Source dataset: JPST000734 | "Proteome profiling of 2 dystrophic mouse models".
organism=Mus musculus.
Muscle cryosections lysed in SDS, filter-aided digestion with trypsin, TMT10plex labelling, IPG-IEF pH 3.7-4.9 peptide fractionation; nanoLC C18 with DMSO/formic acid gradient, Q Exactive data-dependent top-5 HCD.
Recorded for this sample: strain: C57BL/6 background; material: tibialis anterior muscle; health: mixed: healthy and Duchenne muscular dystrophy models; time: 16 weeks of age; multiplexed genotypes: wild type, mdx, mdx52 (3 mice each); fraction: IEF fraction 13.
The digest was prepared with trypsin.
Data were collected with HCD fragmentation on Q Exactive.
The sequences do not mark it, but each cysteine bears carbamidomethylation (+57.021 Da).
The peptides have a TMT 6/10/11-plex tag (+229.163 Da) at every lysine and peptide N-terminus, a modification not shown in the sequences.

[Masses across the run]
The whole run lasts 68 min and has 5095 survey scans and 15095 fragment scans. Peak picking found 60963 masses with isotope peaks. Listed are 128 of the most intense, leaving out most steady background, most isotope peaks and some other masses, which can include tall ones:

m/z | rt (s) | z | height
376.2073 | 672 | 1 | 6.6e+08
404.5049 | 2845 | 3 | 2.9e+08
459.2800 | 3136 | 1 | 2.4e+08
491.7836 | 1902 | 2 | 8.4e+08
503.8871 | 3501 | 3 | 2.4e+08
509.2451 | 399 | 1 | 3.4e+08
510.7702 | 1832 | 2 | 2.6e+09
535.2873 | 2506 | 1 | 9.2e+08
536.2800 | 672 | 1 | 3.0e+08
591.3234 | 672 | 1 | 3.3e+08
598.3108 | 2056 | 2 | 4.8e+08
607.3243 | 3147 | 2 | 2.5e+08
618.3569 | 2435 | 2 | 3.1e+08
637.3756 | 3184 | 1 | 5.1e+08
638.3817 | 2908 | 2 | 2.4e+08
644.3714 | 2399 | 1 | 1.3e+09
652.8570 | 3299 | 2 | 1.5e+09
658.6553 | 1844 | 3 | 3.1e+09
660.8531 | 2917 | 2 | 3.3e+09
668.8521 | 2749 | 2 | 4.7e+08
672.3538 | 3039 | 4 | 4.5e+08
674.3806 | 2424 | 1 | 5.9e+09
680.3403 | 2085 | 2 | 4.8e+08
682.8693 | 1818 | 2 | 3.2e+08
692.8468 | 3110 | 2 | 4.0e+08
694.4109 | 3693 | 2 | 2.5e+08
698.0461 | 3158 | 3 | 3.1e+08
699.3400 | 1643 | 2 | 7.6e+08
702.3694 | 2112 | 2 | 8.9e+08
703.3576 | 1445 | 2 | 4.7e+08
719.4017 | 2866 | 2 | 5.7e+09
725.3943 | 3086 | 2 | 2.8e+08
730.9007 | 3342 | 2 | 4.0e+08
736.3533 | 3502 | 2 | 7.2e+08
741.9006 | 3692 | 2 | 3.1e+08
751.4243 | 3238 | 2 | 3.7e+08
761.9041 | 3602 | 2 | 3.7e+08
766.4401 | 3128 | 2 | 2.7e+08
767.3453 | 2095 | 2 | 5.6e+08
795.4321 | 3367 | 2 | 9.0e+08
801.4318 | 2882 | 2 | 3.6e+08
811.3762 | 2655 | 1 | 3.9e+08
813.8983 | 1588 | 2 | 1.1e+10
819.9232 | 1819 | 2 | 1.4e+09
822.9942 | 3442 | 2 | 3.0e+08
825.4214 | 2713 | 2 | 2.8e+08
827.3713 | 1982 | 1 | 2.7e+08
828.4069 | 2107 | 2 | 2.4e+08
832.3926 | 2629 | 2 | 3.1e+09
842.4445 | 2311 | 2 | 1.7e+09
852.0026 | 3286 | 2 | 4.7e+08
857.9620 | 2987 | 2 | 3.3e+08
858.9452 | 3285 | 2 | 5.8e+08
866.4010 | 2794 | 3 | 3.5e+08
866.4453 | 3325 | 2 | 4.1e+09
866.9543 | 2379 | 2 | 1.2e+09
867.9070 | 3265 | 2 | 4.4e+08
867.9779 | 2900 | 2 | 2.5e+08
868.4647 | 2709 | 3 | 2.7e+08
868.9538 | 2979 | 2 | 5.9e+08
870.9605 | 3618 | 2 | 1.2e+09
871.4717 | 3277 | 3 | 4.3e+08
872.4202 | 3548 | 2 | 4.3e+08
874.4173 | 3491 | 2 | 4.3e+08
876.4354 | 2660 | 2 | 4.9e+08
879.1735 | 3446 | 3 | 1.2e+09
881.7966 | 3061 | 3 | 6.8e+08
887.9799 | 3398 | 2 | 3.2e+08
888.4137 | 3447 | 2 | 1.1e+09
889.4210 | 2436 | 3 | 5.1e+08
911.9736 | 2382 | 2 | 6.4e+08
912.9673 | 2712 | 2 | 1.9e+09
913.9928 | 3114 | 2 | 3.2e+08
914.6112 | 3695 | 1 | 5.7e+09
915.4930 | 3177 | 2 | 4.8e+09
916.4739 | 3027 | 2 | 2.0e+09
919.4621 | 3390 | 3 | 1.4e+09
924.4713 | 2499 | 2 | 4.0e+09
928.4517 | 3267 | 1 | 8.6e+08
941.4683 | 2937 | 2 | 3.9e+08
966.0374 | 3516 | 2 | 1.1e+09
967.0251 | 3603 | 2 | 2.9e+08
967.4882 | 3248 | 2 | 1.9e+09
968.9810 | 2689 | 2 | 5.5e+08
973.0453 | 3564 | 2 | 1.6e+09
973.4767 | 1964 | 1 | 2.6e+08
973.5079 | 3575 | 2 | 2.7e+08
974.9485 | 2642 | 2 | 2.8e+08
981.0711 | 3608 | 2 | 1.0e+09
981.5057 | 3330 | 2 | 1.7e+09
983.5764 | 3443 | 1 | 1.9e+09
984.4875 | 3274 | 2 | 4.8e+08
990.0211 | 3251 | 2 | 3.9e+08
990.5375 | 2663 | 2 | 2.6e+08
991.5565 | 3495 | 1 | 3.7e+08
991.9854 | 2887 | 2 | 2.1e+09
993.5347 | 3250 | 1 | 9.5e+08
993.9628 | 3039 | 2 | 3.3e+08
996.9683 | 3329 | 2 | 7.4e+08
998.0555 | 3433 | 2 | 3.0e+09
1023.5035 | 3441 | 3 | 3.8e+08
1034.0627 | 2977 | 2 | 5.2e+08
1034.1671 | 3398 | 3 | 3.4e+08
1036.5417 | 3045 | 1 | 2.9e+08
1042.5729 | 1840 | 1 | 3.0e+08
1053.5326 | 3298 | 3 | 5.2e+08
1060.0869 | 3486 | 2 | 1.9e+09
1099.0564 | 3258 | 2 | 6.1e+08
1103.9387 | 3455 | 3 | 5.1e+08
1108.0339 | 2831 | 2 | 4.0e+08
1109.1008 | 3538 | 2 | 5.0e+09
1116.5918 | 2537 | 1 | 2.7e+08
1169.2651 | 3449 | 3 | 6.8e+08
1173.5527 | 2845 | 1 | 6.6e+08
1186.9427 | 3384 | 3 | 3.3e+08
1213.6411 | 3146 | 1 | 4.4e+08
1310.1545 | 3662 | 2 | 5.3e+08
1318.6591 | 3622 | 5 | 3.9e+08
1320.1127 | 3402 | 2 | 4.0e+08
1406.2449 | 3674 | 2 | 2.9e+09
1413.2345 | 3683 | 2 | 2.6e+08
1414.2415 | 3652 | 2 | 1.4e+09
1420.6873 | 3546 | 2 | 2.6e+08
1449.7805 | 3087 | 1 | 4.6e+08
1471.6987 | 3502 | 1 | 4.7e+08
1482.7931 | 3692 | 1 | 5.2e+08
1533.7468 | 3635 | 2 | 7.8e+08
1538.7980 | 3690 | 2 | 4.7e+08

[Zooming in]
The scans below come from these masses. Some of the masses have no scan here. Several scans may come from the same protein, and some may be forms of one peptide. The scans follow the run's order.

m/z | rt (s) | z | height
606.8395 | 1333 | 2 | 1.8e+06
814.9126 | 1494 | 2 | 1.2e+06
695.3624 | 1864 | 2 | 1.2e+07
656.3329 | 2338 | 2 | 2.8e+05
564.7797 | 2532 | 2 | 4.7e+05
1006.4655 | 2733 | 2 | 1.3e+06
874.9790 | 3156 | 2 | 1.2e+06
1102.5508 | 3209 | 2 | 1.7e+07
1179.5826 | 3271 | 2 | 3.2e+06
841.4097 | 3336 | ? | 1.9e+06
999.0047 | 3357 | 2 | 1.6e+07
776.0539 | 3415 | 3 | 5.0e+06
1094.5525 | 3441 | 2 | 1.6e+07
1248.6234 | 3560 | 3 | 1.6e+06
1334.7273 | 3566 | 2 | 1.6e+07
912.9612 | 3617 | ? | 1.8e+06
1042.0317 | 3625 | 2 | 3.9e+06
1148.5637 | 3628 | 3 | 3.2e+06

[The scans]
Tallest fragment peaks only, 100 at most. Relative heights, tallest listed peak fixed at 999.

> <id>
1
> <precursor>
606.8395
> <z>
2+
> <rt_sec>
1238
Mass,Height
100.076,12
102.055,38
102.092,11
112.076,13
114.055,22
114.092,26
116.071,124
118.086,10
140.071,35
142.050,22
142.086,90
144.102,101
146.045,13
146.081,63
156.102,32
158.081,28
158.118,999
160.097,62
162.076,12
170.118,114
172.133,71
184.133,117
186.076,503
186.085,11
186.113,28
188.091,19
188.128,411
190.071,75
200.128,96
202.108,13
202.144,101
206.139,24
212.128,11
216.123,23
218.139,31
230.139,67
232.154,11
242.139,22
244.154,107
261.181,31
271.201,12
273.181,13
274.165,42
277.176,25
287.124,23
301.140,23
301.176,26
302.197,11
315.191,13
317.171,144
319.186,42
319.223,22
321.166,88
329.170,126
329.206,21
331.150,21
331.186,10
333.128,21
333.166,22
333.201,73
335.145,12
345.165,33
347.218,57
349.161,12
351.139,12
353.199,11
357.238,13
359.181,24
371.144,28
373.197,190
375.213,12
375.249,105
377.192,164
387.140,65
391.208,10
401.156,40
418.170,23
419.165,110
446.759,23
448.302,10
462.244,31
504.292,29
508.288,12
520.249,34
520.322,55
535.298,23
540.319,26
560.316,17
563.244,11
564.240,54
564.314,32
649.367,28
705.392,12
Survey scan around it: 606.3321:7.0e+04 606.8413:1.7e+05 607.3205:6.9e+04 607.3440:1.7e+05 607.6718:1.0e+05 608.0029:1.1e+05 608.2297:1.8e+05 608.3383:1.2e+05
Sequence: unassigned

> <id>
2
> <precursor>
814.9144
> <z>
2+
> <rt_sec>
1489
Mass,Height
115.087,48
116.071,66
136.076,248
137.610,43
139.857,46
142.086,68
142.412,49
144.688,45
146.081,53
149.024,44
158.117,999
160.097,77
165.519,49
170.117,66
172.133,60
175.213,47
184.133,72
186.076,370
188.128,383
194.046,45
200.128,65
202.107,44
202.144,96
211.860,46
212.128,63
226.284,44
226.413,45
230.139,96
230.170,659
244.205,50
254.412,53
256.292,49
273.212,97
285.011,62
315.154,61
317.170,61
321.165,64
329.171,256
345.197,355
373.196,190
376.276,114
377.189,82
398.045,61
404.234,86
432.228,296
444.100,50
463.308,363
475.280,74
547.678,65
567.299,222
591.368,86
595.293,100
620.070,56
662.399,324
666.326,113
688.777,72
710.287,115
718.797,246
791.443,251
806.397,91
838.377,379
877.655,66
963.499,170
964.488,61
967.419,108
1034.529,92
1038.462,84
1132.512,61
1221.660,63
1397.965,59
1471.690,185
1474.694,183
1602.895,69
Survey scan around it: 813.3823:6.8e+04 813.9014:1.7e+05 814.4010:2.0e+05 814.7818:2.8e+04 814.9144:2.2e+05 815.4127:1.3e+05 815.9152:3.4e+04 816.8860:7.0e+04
Sequence: DSYAGDEAQSK, 0.75
Assignments: 136.076 Imm-Y | 230.170 tag ion | 345.197 b1 | 376.276 y1 | 404.234 a2 | 432.228 b2 | 463.308 y2 | 567.299 a3 | 591.368 y3 | 595.293 b3 | 662.399 y4 | 666.326 b4 | 791.443 y5 | 806.397 p-NH3++ | 838.377 b6 | 963.499 y7 | 967.419 b7 | 1034.529 y8 | 1038.462 b8

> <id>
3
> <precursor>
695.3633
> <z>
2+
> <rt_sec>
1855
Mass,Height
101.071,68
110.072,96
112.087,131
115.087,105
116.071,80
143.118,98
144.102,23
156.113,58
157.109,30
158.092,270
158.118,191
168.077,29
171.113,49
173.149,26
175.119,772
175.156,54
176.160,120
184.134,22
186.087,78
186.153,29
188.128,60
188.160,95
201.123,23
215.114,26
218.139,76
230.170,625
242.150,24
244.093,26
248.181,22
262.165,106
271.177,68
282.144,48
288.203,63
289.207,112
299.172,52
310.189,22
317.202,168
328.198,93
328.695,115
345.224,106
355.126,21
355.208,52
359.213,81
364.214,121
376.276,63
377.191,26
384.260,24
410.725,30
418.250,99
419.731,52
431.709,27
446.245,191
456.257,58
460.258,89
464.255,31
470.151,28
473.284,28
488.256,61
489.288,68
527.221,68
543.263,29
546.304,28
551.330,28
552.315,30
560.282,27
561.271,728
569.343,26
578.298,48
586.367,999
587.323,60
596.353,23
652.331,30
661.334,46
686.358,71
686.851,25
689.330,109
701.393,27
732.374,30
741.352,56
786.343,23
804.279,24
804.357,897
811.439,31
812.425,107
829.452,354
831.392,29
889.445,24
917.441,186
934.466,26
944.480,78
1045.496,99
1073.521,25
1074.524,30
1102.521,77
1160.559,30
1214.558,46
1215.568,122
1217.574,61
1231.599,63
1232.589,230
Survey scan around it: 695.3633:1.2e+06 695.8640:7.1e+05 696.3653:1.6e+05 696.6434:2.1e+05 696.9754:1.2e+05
Sequence: SEDQDLQGLR, 0.99
Protein: Methyl-CpG-binding protein 2 (Mecp2, Q9Z2D6)
Assignments: 101.071 Imm-Q | 112.087 Imm-R-NH3 | 143.118 int(GL-CO) | 157.109 y1-H2O | 158.092 y1-NH3 | 171.113 int(GL) | 175.119 y1 | 186.087 int(QG) | 230.170 tag ion | 242.150 int(LQ) | 244.093 int(DQ) | 271.177 y2-NH3 | 288.203 y2 | 289.207 a1 | 299.172 int(LQG) | 317.202 b1 | 328.198 y3-NH3 | 345.224 y3 | 418.250 a2 | 446.245 b2 | 456.257 y4-NH3 | 473.284 y4 | 543.263 b3-H2O | 561.271 b3 | 569.343 y5-NH3 | 586.367 y5 | 661.334 a4 | 686.358 p-H2O++ | 686.851 p-NH3++ | 689.330 b4 | 701.393 y6 | 786.343 b5-H2O | 804.357 b5 | 811.439 y7-H2O | 812.425 y7-NH3 | 829.452 y7 | 889.445 a6 | 917.441 b6 | 944.480 y8 | 1045.496 b7 | 1073.521 y9 | 1074.524 a8 | 1102.521 b8

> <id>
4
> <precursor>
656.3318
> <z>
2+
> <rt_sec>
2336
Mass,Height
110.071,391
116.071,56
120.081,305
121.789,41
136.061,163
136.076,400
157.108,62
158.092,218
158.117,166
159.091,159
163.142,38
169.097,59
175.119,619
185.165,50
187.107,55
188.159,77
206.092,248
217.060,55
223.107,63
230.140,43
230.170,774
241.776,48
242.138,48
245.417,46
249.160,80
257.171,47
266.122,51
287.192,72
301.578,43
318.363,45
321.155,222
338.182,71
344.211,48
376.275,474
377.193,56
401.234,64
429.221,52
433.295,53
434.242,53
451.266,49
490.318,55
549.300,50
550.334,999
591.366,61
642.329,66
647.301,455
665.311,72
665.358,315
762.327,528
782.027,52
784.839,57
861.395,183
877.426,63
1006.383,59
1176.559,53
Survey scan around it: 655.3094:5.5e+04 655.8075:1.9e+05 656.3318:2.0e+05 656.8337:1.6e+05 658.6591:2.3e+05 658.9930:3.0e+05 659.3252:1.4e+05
Sequence: GGGMDN(deam)VLYR, 0.99
Protein: Cytochrome c oxidase subunit 7A1, mitochondrial (Cox7a1, P56392)
Assignments: 136.076 Imm-Y | 157.108 y1-H2O | 158.092 y1-NH3 | 175.119 y1 | 230.170 tag ion | 287.192 b1 | 321.155 y2-NH3 | 338.182 y2 | 344.211 b2 | 401.234 b3 | 434.242 y3-NH3 | 451.266 y3 | 550.334 y4 | 647.301 b5 | 665.358 y5 | 762.327 b6 | 861.395 b7

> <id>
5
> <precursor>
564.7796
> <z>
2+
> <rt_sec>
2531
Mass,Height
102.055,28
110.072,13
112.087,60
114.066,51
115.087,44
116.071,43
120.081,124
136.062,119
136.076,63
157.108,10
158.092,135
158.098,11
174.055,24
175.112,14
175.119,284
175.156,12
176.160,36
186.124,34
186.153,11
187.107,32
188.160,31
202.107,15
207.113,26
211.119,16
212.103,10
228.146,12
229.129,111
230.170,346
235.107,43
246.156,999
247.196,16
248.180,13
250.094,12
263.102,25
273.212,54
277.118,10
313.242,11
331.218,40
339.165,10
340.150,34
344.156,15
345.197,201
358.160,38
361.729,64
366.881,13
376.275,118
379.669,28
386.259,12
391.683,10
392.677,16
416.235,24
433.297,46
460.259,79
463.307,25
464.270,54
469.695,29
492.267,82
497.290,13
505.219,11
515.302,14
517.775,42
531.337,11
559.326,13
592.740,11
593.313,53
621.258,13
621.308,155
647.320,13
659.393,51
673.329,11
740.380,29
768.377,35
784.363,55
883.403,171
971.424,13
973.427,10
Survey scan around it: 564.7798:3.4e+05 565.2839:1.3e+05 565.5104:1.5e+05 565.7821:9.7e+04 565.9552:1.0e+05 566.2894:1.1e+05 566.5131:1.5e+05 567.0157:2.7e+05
Sequence: DFEFDAR, 0.98
Protein: Zinc finger CCCH domain-containing protein 10 (Zc3h10, Q8R205)
Assignments: 102.055 Imm-E | 112.087 Imm-R-NH3 | 120.081 Imm-F | 157.108 y1-H2O | 158.092 y1-NH3 | 175.119 y1 | 228.146 y2-H2O | 229.129 y2-NH3 | 230.170 tag ion | 235.107 int(FD-CO) | 246.156 y2 | 263.102 int(FD) | 277.118 int(FE) | 344.156 y3-NH3 | 345.197 b1 | 464.270 a2 | 492.267 b2 | 593.313 a3 | 621.308 b3 | 740.380 a4 | 768.377 b4 | 784.363 y6 | 883.403 b5

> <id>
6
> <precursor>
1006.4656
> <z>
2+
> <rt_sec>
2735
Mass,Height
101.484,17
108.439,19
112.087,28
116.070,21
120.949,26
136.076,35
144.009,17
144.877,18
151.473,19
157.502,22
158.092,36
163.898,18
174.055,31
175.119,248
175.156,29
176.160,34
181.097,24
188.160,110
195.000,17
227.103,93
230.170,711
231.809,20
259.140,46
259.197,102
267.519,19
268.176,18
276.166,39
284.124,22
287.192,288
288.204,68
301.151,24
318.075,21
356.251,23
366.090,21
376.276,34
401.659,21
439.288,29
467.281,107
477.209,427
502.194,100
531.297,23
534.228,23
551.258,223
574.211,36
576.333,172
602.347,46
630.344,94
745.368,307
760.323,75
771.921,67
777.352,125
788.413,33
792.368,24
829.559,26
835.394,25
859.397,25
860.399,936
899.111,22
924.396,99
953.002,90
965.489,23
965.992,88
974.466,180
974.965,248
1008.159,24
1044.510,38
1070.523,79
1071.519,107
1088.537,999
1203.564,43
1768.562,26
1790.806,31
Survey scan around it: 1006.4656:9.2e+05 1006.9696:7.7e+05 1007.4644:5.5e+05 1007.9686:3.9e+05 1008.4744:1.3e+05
Sequence: GPM(ox)YDDPTLPEGW(diox)TR, 0.85; or GP(ox)MYDDPTLPEGW(diox)TR, 0.05
Protein: Methyl-CpG-binding protein 2 (Mecp2, Q9Z2D6)
Assignments (top candidate): 112.087 Imm-R-NH3 | 136.076 Imm-Y | 158.092 y1-NH3 | 175.119 y1 | 227.103 int(PE) | 230.170 tag ion | 259.140 y2-NH3 | 259.197 a1 | 276.166 y2 | 284.124 int(PEG) | 287.192 b1 | 356.251 a2 | 467.281 b3-CH4SO | 477.209 y3-NH3 | 502.194 int(PEGW(diox)) | 534.228 y4-NH3 | 551.258 y4 | 630.344 b4-CH4SO | 745.368 b5-CH4SO | 760.323 y6-NH3 | 777.352 y6 | 860.399 b6-CH4SO | 924.396 b6 | 974.466 y8-NH3 | 1070.523 y9-H2O | 1071.519 y9-NH3 | 1088.537 y9 | 1203.564 y10

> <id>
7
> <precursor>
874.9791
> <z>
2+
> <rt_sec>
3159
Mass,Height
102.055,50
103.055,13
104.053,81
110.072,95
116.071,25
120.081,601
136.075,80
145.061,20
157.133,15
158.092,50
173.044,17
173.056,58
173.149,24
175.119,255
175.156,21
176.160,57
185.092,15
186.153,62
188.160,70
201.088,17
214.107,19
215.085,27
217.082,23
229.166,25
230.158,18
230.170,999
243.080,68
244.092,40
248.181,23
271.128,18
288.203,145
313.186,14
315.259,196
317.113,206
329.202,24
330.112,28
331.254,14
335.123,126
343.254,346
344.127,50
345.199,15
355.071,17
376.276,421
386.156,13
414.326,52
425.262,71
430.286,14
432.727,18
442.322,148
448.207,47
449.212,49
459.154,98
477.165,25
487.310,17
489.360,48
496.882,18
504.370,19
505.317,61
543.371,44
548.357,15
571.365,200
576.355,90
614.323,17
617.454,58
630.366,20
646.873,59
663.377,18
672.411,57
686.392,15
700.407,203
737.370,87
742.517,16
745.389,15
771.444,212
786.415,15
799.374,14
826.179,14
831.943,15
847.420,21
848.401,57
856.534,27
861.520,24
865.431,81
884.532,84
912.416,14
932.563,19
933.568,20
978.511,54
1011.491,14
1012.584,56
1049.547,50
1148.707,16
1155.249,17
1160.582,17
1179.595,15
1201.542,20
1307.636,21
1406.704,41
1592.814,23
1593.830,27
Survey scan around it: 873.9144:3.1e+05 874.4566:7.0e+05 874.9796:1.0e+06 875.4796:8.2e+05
Sequence: unknown

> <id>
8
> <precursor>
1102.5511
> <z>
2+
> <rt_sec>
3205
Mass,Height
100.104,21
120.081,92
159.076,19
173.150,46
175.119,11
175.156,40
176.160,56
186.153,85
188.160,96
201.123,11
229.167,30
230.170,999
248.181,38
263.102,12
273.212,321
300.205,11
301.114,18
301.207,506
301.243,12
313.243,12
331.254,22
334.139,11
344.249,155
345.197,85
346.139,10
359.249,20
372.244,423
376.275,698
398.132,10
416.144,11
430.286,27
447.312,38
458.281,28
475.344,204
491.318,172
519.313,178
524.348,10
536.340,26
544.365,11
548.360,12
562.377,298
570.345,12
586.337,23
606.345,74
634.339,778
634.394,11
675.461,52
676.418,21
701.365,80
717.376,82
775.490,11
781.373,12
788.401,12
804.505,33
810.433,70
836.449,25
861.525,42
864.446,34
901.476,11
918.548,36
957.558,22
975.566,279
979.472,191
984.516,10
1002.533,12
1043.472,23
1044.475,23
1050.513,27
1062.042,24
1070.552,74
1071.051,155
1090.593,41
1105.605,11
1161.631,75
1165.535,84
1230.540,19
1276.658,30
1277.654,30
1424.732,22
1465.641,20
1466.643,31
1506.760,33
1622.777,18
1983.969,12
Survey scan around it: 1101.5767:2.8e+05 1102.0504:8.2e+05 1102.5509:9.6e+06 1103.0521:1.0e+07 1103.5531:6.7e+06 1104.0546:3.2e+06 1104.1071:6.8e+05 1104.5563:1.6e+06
Sequence: unassigned

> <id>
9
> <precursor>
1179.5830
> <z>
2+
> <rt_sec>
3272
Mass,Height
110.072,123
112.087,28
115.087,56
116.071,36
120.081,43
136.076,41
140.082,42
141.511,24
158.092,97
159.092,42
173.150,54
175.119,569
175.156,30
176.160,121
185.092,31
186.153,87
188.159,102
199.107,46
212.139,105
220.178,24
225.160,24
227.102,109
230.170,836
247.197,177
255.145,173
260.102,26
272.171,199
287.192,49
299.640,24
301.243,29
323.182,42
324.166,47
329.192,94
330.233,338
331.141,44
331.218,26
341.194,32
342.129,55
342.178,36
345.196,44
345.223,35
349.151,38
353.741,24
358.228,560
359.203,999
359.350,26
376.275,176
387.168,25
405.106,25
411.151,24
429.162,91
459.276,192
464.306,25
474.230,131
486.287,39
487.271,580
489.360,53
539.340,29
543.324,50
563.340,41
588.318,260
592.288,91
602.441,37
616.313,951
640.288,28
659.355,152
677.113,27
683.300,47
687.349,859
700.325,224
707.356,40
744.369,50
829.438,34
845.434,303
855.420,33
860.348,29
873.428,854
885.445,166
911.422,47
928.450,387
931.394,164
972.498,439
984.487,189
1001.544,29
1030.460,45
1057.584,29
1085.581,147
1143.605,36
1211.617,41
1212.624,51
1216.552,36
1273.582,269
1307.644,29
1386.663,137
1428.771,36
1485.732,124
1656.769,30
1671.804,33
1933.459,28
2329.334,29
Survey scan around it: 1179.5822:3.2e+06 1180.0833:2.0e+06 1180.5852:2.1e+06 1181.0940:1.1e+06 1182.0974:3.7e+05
Sequence: QEEAWVIGSVVACPEDSPR, 0.99
Protein: Trifunctional purine biosynthetic protein adenosine-3 (Gart, Q64737)
Assignments: 112.087 Imm-R-NH3 | 158.092 y1-NH3 | 159.092 Imm-W | 175.119 y1 | 185.092 int(SP) | 199.107 int(PE-CO) | 227.102 int(PE) | 230.170 tag ion | 255.145 y2-NH3 | 272.171 y2 | 330.233 a1 | 331.141 int(VAC) | 341.194 y3-H2O | 342.129 int(PED) | 342.178 y3-NH3 | 358.228 b1 | 359.203 y3 | 387.168 int(EAW) | 429.162 int(PEDS) | 459.276 a2 | 474.230 y4 | 487.271 b2 | 588.318 a3 | 616.313 b3 | 659.355 a4 | 683.300 y6-NH3 | 687.349 b4 | 700.325 y6 | 845.434 a5 | 855.420 b5-H2O | 860.348 y7 | 873.428 b5 | 931.394 y8 | 972.498 b6 | 1030.460 y9 | 1057.584 a7 | 1085.581 b7 | 1211.617 b9-H2O | 1212.624 b9-H2O isotope | 1216.552 y11 | 1273.582 y12 | 1386.663 y13 | 1485.732 y14 | 1671.804 y15

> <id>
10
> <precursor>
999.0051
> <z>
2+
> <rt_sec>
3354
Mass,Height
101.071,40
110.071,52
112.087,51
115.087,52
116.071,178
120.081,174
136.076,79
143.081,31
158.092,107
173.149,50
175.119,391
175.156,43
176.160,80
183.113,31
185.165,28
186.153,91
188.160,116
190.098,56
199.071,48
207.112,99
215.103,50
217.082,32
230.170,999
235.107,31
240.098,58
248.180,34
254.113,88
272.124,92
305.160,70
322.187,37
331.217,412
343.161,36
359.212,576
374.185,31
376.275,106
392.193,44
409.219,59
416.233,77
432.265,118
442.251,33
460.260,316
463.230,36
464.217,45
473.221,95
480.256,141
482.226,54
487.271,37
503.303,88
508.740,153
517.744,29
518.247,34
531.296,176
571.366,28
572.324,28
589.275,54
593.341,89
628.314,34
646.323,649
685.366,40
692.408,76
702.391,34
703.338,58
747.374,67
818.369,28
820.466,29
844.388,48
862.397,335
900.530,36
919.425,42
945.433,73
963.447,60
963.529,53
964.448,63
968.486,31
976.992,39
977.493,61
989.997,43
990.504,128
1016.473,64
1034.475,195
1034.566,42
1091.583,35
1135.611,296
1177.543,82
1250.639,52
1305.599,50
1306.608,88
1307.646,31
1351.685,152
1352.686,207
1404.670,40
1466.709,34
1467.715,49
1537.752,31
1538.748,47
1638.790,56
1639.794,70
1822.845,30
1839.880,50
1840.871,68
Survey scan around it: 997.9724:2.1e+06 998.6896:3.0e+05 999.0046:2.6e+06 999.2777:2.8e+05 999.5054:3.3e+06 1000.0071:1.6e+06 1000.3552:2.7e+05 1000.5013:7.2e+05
Sequence: ETADTDTAE(me)QVIASFR, 0.90
Protein: Alpha-actinin-2 (Actn2, Q9JI91)
Assignments: 101.071 Imm-Q | 112.087 Imm-R-NH3 | 120.081 Imm-F | 158.092 y1-NH3 | 175.119 y1 | 199.071 int(DT-H2O) | 207.112 int(SF-CO) | 215.103 int(AE(me)) | 217.082 int(DT) | 230.170 tag ion | 235.107 int(SF) | 254.113 int(E(me)Q-H2O) | 272.124 int(E(me)Q) | 305.160 y2-NH3 | 322.187 y2 | 331.217 a1 | 343.161 int(AE(me)Q) | 359.212 b1 | 392.193 y3-NH3 | 409.219 y3 | 432.265 a2 | 442.251 b2-H2O | 460.260 b2 | 463.230 y4-NH3 | 480.256 y4 | 503.303 a3 | 531.296 b3 | 593.341 y5 | 628.314 b4-H2O | 646.323 b4 | 692.408 y6 | 747.374 b5 | 820.466 y7 | 844.388 b6-H2O | 862.397 b6 | 945.433 b7-H2O | 963.447 b7 | 963.529 y8 | 964.448 b7 isotope | 989.997 p-H2O++ | 1016.473 b8-H2O | 1034.475 b8 | 1034.566 y9 | 1135.611 y10 | 1177.543 b9 | 1250.639 y11 | 1305.599 b10 | 1351.685 y12 | 1352.686 y12 isotope | 1404.670 b11 | 1466.709 y13 | 1467.715 y13 isotope | 1537.752 y14 | 1538.748 y14 isotope | 1638.790 y15 | 1639.794 y15 isotope

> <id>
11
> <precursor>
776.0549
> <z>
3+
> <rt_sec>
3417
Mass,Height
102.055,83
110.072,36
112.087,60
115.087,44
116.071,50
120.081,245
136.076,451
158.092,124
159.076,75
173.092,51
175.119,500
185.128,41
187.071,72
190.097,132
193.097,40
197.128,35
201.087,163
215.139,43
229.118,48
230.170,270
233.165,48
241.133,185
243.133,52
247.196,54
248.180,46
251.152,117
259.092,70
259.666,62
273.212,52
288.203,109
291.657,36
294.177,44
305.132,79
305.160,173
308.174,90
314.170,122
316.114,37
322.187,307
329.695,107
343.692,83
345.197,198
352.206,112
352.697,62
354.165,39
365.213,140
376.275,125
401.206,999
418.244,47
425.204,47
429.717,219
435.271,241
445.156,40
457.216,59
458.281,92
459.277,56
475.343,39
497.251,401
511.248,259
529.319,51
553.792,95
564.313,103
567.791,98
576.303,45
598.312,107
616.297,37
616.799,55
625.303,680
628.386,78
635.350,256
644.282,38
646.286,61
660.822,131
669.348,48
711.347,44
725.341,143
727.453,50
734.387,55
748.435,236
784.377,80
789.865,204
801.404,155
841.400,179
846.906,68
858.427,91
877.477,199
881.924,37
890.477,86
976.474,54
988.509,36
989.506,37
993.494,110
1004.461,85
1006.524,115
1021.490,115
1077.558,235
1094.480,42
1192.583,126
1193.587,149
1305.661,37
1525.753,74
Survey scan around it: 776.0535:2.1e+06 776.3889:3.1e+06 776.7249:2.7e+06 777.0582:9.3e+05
Sequence: DRNADGYIDAEELAEIFR, 0.99
Protein: Troponin C, skeletal muscle (Tnnc2, P20801)
Assignments: 102.055 Imm-E | 112.087 Imm-R-NH3 | 120.081 Imm-F | 136.076 Imm-Y | 158.092 y1-NH3 | 159.076 int(AD-CO) | 173.092 int(AE-CO) | 175.119 y1 | 185.128 int(LA) | 187.071 int(AD) | 201.087 int(AE) | 215.139 int(EL-CO) | 229.118 int(ID) | 230.170 tag ion | 243.133 int(EL) | 251.152 b2++ | 259.092 int(EE) | 305.160 y2-NH3 | 308.174 b3++ | 314.170 int(ELA) | 316.114 int(DAE) | 322.187 y2 | 343.692 b4++ | 345.197 b1 | 401.206 b5++ | 418.244 y3-NH3 | 429.717 b6++ | 435.271 y3 | 445.156 int(DAEE) | 457.216 int(RNAD) | 511.248 b7++ | 564.313 y4 | 567.791 b8++ | 598.312 b3-NH3 | 616.297 b9-H2O++ | 616.799 b9-H2O++ isotope | 625.303 b9++ | 635.350 y5 | 660.822 b10++ | 669.348 b4-NH3 | 725.341 b11++ | 748.435 y6 | 784.377 b5-NH3 | 789.865 b12++ | 801.404 b5 | 841.400 b6-NH3 | 858.427 b6 | 877.477 y7 | 881.924 b14++ | 988.509 y8-H2O | 989.506 y8-H2O isotope | 993.494 a7 | 1004.461 b7-NH3 | 1006.524 y8 | 1021.490 b7 | 1077.558 y9 | 1192.583 y10 | 1193.587 y10 isotope | 1305.661 y11 | 1525.753 y13

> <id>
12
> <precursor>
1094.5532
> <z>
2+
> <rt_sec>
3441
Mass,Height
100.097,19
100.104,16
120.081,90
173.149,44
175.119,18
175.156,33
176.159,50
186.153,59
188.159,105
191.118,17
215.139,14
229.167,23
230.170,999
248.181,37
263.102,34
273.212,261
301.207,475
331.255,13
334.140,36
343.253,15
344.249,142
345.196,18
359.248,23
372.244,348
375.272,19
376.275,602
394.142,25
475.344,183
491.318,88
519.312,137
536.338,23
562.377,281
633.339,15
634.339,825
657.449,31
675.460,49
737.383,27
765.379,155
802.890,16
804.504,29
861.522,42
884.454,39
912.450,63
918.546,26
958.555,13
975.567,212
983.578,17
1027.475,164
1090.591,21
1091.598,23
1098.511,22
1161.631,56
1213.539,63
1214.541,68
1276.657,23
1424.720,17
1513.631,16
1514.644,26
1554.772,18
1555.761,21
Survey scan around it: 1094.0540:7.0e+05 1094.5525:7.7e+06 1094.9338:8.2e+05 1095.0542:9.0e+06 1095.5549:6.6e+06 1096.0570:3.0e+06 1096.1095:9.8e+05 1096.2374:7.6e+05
Sequence: no peptide assigned

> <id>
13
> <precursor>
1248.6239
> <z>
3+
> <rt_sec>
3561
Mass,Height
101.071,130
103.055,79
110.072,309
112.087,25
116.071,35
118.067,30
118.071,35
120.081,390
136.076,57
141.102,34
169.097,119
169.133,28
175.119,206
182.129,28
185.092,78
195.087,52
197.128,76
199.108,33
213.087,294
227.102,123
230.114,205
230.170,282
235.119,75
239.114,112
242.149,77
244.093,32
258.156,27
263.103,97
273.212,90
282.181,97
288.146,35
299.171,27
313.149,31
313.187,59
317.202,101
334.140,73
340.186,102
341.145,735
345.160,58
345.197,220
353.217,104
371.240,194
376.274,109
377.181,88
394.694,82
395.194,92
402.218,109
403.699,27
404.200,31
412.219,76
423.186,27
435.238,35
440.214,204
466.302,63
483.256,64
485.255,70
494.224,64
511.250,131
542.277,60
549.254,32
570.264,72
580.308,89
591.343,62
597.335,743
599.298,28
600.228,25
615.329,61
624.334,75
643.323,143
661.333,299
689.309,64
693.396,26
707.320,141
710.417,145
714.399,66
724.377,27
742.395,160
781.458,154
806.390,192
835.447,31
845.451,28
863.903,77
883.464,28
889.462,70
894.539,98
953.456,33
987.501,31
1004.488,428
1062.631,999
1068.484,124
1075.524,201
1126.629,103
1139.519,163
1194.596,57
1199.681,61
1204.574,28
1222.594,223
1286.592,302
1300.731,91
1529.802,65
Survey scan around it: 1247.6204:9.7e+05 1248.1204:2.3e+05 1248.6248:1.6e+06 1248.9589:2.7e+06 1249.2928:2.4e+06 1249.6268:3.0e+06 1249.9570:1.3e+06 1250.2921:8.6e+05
Sequence: DGM(ox)GTVFDAFPDQVAIQLNDTHPALAIPELM(ox)R, 0.90
Protein: Glycogen phosphorylase, liver form (Pygl, Q9ET01)
Assignments: 101.071 Imm-Q | 110.072 Imm-H | 112.087 Imm-R-NH3 | 120.081 Imm-F | 175.119 y1 | 230.170 tag ion | 258.156 y2-CH4SO | 282.181 int(PAL) | 299.171 int(QVA) | 313.187 int(AIQ) | 317.202 a1 | 334.140 int(FDA) | 340.186 int(IPE) | 341.145 int(PDQ) | 345.197 b1 | 353.217 int(PALA) | 371.240 y3-CH4SO | 402.218 b2 | 435.238 y3 | 440.214 int(PDQV) | 466.302 int(PALAI) | 485.255 b3-CH4SO | 511.250 int(PDQVA) | 542.277 b4-CH4SO | 549.254 b3 | 597.335 y5-CH4SO | 624.334 int(PDQVAI) | 643.323 y5-H2O | 661.333 y5 | 689.309 b5-H2O | 707.320 b5 | 710.417 y6-CH4SO | 742.395 b6-CH4SO | 781.458 y7-CH4SO | 806.390 b6 | 845.451 y7 | 889.462 b7-CH4SO | 894.539 y8-CH4SO | 953.456 b7 | 1004.488 b8-CH4SO | 1062.631 y10-CH4SO | 1068.484 b8 | 1075.524 b9-CH4SO | 1126.629 y10 | 1139.519 b9 | 1199.681 y11-CH4SO | 1222.594 b10-CH4SO | 1286.592 b10 | 1300.731 y12-CH4SO | 1529.802 y14-CH4SO

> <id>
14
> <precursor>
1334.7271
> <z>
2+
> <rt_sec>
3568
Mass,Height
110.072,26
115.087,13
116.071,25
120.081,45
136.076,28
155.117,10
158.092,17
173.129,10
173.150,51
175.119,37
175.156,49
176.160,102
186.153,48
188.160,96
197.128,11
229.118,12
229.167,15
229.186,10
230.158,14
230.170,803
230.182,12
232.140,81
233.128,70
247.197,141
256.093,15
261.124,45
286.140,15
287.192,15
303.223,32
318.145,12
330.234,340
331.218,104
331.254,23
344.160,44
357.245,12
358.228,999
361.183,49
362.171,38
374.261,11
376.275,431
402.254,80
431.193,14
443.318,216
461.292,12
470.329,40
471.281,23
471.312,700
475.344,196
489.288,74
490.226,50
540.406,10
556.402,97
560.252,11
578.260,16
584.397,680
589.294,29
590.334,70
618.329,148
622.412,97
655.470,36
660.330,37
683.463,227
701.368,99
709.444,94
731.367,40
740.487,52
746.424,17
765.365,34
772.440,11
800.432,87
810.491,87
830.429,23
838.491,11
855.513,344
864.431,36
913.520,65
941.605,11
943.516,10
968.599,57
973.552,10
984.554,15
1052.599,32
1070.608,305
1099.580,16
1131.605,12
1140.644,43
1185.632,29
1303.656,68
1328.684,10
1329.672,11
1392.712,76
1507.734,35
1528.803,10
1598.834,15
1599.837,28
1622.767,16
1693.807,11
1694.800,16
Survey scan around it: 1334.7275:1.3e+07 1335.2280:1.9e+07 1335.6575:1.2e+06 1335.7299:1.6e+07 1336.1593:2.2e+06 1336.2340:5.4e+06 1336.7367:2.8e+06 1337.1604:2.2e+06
Sequence: QILVGDIGDTVE(me)DPYTSFVK, 0.90
Protein: Cofilin-2 (Cfl2, P45591)
Assignments: 120.081 Imm-F | 136.076 Imm-Y | 229.118 int(DI) | 230.170 tag ion | 233.128 int(PY-CO) | 261.124 int(PY) | 286.140 int(GDI) | 330.234 a1 | 344.160 int(PYT-H2O) | 358.228 b1 | 362.171 int(PYT) | 376.275 y1 | 443.318 a2 | 471.312 b2 | 475.344 y2 | 556.402 a3 | 584.397 b3 | 622.412 y3 | 655.470 a4 | 683.463 b4 | 709.444 y4 | 740.487 b5 | 810.491 y5 | 838.491 b6-NH3 | 855.513 b6 | 968.599 b7 | 973.552 y6 | 1052.599 y7-H2O | 1070.608 y7 | 1099.580 y18++ | 1140.644 b9 | 1185.632 y8 | 1328.684 y9 | 1528.803 y11 | 1598.834 b13

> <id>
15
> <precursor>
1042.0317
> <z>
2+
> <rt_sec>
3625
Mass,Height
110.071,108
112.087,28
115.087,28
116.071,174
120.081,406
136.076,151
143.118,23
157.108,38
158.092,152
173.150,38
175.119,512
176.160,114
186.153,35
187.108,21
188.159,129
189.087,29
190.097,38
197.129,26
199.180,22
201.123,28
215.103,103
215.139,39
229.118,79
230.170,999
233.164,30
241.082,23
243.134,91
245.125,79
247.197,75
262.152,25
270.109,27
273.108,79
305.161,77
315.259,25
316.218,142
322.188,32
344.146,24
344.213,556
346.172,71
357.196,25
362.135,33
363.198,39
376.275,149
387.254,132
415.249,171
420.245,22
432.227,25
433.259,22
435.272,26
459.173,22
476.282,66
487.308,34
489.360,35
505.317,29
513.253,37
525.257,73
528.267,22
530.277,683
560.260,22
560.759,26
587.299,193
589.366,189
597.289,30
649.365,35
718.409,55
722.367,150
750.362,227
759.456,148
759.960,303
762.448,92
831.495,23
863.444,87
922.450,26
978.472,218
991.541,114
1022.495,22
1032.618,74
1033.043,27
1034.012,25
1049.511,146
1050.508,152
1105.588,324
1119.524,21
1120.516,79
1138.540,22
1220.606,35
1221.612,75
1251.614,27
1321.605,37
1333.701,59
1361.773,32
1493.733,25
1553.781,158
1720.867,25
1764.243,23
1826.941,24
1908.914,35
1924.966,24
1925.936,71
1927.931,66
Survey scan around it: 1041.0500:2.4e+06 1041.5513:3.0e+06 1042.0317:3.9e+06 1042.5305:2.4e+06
Sequence: NADGYIDAE(me)ELAE(me)IFR, 0.45; or NADGYIDAEE(me)LAE(me)IFR, 0.45
Protein: Troponin C, skeletal muscle (Tnnc2, P20801)
Assignments (top candidate): 112.087 Imm-R-NH3 | 120.081 Imm-F | 136.076 Imm-Y | 157.108 y1-H2O | 158.092 y1-NH3 | 175.119 y1 | 187.108 int(AE(me)-CO) | 201.123 int(ID-CO) | 215.103 int(AE(me)) | 215.139 int(EL-CO) | 229.118 int(ID) | 230.170 tag ion | 243.134 int(EL) | 273.108 int(E(me)E) | 305.161 y2-NH3 | 316.218 a1 | 322.188 y2 | 344.146 int(AE(me)E) | 344.213 b1 | 387.254 a2 | 415.249 b2 | 435.272 y3 | 459.173 int(DAE(me)E) | 513.253 b3-NH3 | 530.277 b3 | 587.299 b4 | 649.365 y5 | 722.367 a5 | 750.362 b5 | 762.448 y6 | 863.444 b6 | 978.472 b7 | 1049.511 b8 | 1050.508 b8 isotope | 1105.588 y9 | 1220.606 y10 | 1321.605 b10 | 1333.701 y11 | 1553.781 y13

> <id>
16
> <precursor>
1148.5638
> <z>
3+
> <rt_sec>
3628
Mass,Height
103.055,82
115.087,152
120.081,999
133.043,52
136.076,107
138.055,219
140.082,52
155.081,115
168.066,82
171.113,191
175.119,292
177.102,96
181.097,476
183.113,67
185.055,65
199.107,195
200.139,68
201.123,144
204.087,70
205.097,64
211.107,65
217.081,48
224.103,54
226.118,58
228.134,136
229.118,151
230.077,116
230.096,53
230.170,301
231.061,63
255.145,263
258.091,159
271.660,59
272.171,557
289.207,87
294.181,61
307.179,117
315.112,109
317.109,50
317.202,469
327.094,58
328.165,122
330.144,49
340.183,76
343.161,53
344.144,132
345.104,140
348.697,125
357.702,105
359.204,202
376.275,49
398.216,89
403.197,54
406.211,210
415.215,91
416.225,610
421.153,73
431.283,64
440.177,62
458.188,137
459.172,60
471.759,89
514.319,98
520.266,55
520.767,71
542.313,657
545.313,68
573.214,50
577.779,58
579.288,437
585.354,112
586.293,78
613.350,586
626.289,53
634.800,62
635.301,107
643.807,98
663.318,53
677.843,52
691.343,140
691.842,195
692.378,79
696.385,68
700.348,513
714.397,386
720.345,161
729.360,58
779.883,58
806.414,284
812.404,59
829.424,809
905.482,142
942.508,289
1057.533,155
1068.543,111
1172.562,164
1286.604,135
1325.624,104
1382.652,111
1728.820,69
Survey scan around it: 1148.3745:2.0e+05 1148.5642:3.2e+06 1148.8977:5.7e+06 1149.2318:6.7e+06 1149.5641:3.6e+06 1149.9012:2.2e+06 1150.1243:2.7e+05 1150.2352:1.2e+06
Sequence: SPQATDLDDNLGFLPTFGPCYVNLYGSPR, 0.99
Protein: Dysferlin (Dysf, Q9ESD7)
Assignments: 120.081 Imm-F | 133.043 Imm-C(cam) | 136.076 Imm-Y | 155.081 int(GP) | 171.113 int(LG) | 175.119 y1 | 177.102 int(GF-CO) | 181.097 int(PT-H2O) | 199.107 int(PT) | 200.139 int(NL-CO) | 201.123 int(DL-CO) | 205.097 int(GF) | 217.081 int(TD) | 226.118 int(PQ) | 228.134 int(NL) | 229.118 int(DL) | 230.077 int(DN) | 230.096 int(PC-CO) | 230.170 tag ion | 231.061 int(DD) | 255.145 y2-NH3 | 258.091 int(PC) | 272.171 y2 | 289.207 a1 | 315.112 int(GPC) | 317.202 b1 | 343.161 int(DNL) | 344.144 int(DLD) | 345.104 int(DDN) | 359.204 y3 | 398.216 y4-H2O | 403.197 int(PTFG) | 416.225 y4 | 421.153 int(PCY) | 458.188 int(LDDN) | 459.172 int(DLDD) | 514.319 a3 | 542.313 b3 | 579.288 y5 | 585.354 a4 | 613.350 b4 | 663.318 y11++ | 692.378 y6 | 696.385 b5-H2O | 714.397 b5 | 806.414 y7 | 812.404 b6-NH3 | 829.424 b6 | 905.482 y8 | 942.508 b7 | 1057.533 b8 | 1068.543 y9 | 1172.562 b9 | 1286.604 b10 | 1325.624 y11 | 1382.652 y12

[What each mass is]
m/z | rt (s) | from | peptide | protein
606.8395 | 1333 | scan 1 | not assigned | -
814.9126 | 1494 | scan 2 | DSYAGDEAQSK (uncertain) | -
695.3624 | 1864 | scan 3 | SEDQDLQGLR | Mecp2
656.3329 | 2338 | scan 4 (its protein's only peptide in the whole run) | GGGMDN(deam)VLYR | Cox7a1 (rests on one peptide)
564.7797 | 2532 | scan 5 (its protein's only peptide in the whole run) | DFEFDAR | Zc3h10 (rests on one peptide)
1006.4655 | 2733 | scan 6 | GPM(ox)YDDPTLPEGW(diox)TR (site uncertain) | Mecp2
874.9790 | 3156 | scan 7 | not assigned | -
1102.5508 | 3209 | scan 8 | not assigned | -
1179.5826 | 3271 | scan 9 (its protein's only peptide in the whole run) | QEEAWVIGSVVACPEDSPR | Gart (rests on one peptide)
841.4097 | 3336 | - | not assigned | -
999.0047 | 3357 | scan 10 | ETADTDTAE(me)QVIASFR | Actn2
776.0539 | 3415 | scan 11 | DRNADGYIDAEELAEIFR | Tnnc2
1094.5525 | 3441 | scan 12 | not assigned | -
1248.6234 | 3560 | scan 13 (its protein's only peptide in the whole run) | DGM(ox)GTVFDAFPDQVAIQLNDTHPALAIPELM(ox)R | Pygl (rests on one peptide)
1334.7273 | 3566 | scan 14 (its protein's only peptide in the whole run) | QILVGDIGDTVE(me)DPYTSFVK | Cfl2 (rests on one peptide)
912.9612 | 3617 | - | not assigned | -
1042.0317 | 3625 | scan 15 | NADGYIDAE(me)ELAE(me)IFR (site uncertain) | Tnnc2
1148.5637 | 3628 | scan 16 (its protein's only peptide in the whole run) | SPQATDLDDNLGFLPTFGPCYVNLYGSPR | Dysf (rests on one peptide)

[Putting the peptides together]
- Scans 3 and 6: 2 peptides of Methyl-CpG-binding protein 2 (Mecp2, Q9Z2D6). These scans cover residues 13-22 and 92-106 of its 484 residues.
- Scans 11 and 15: 2 peptides of Troponin C, skeletal muscle (Tnnc2, P20801). These scans cover residues 104-121 of its 160 residues.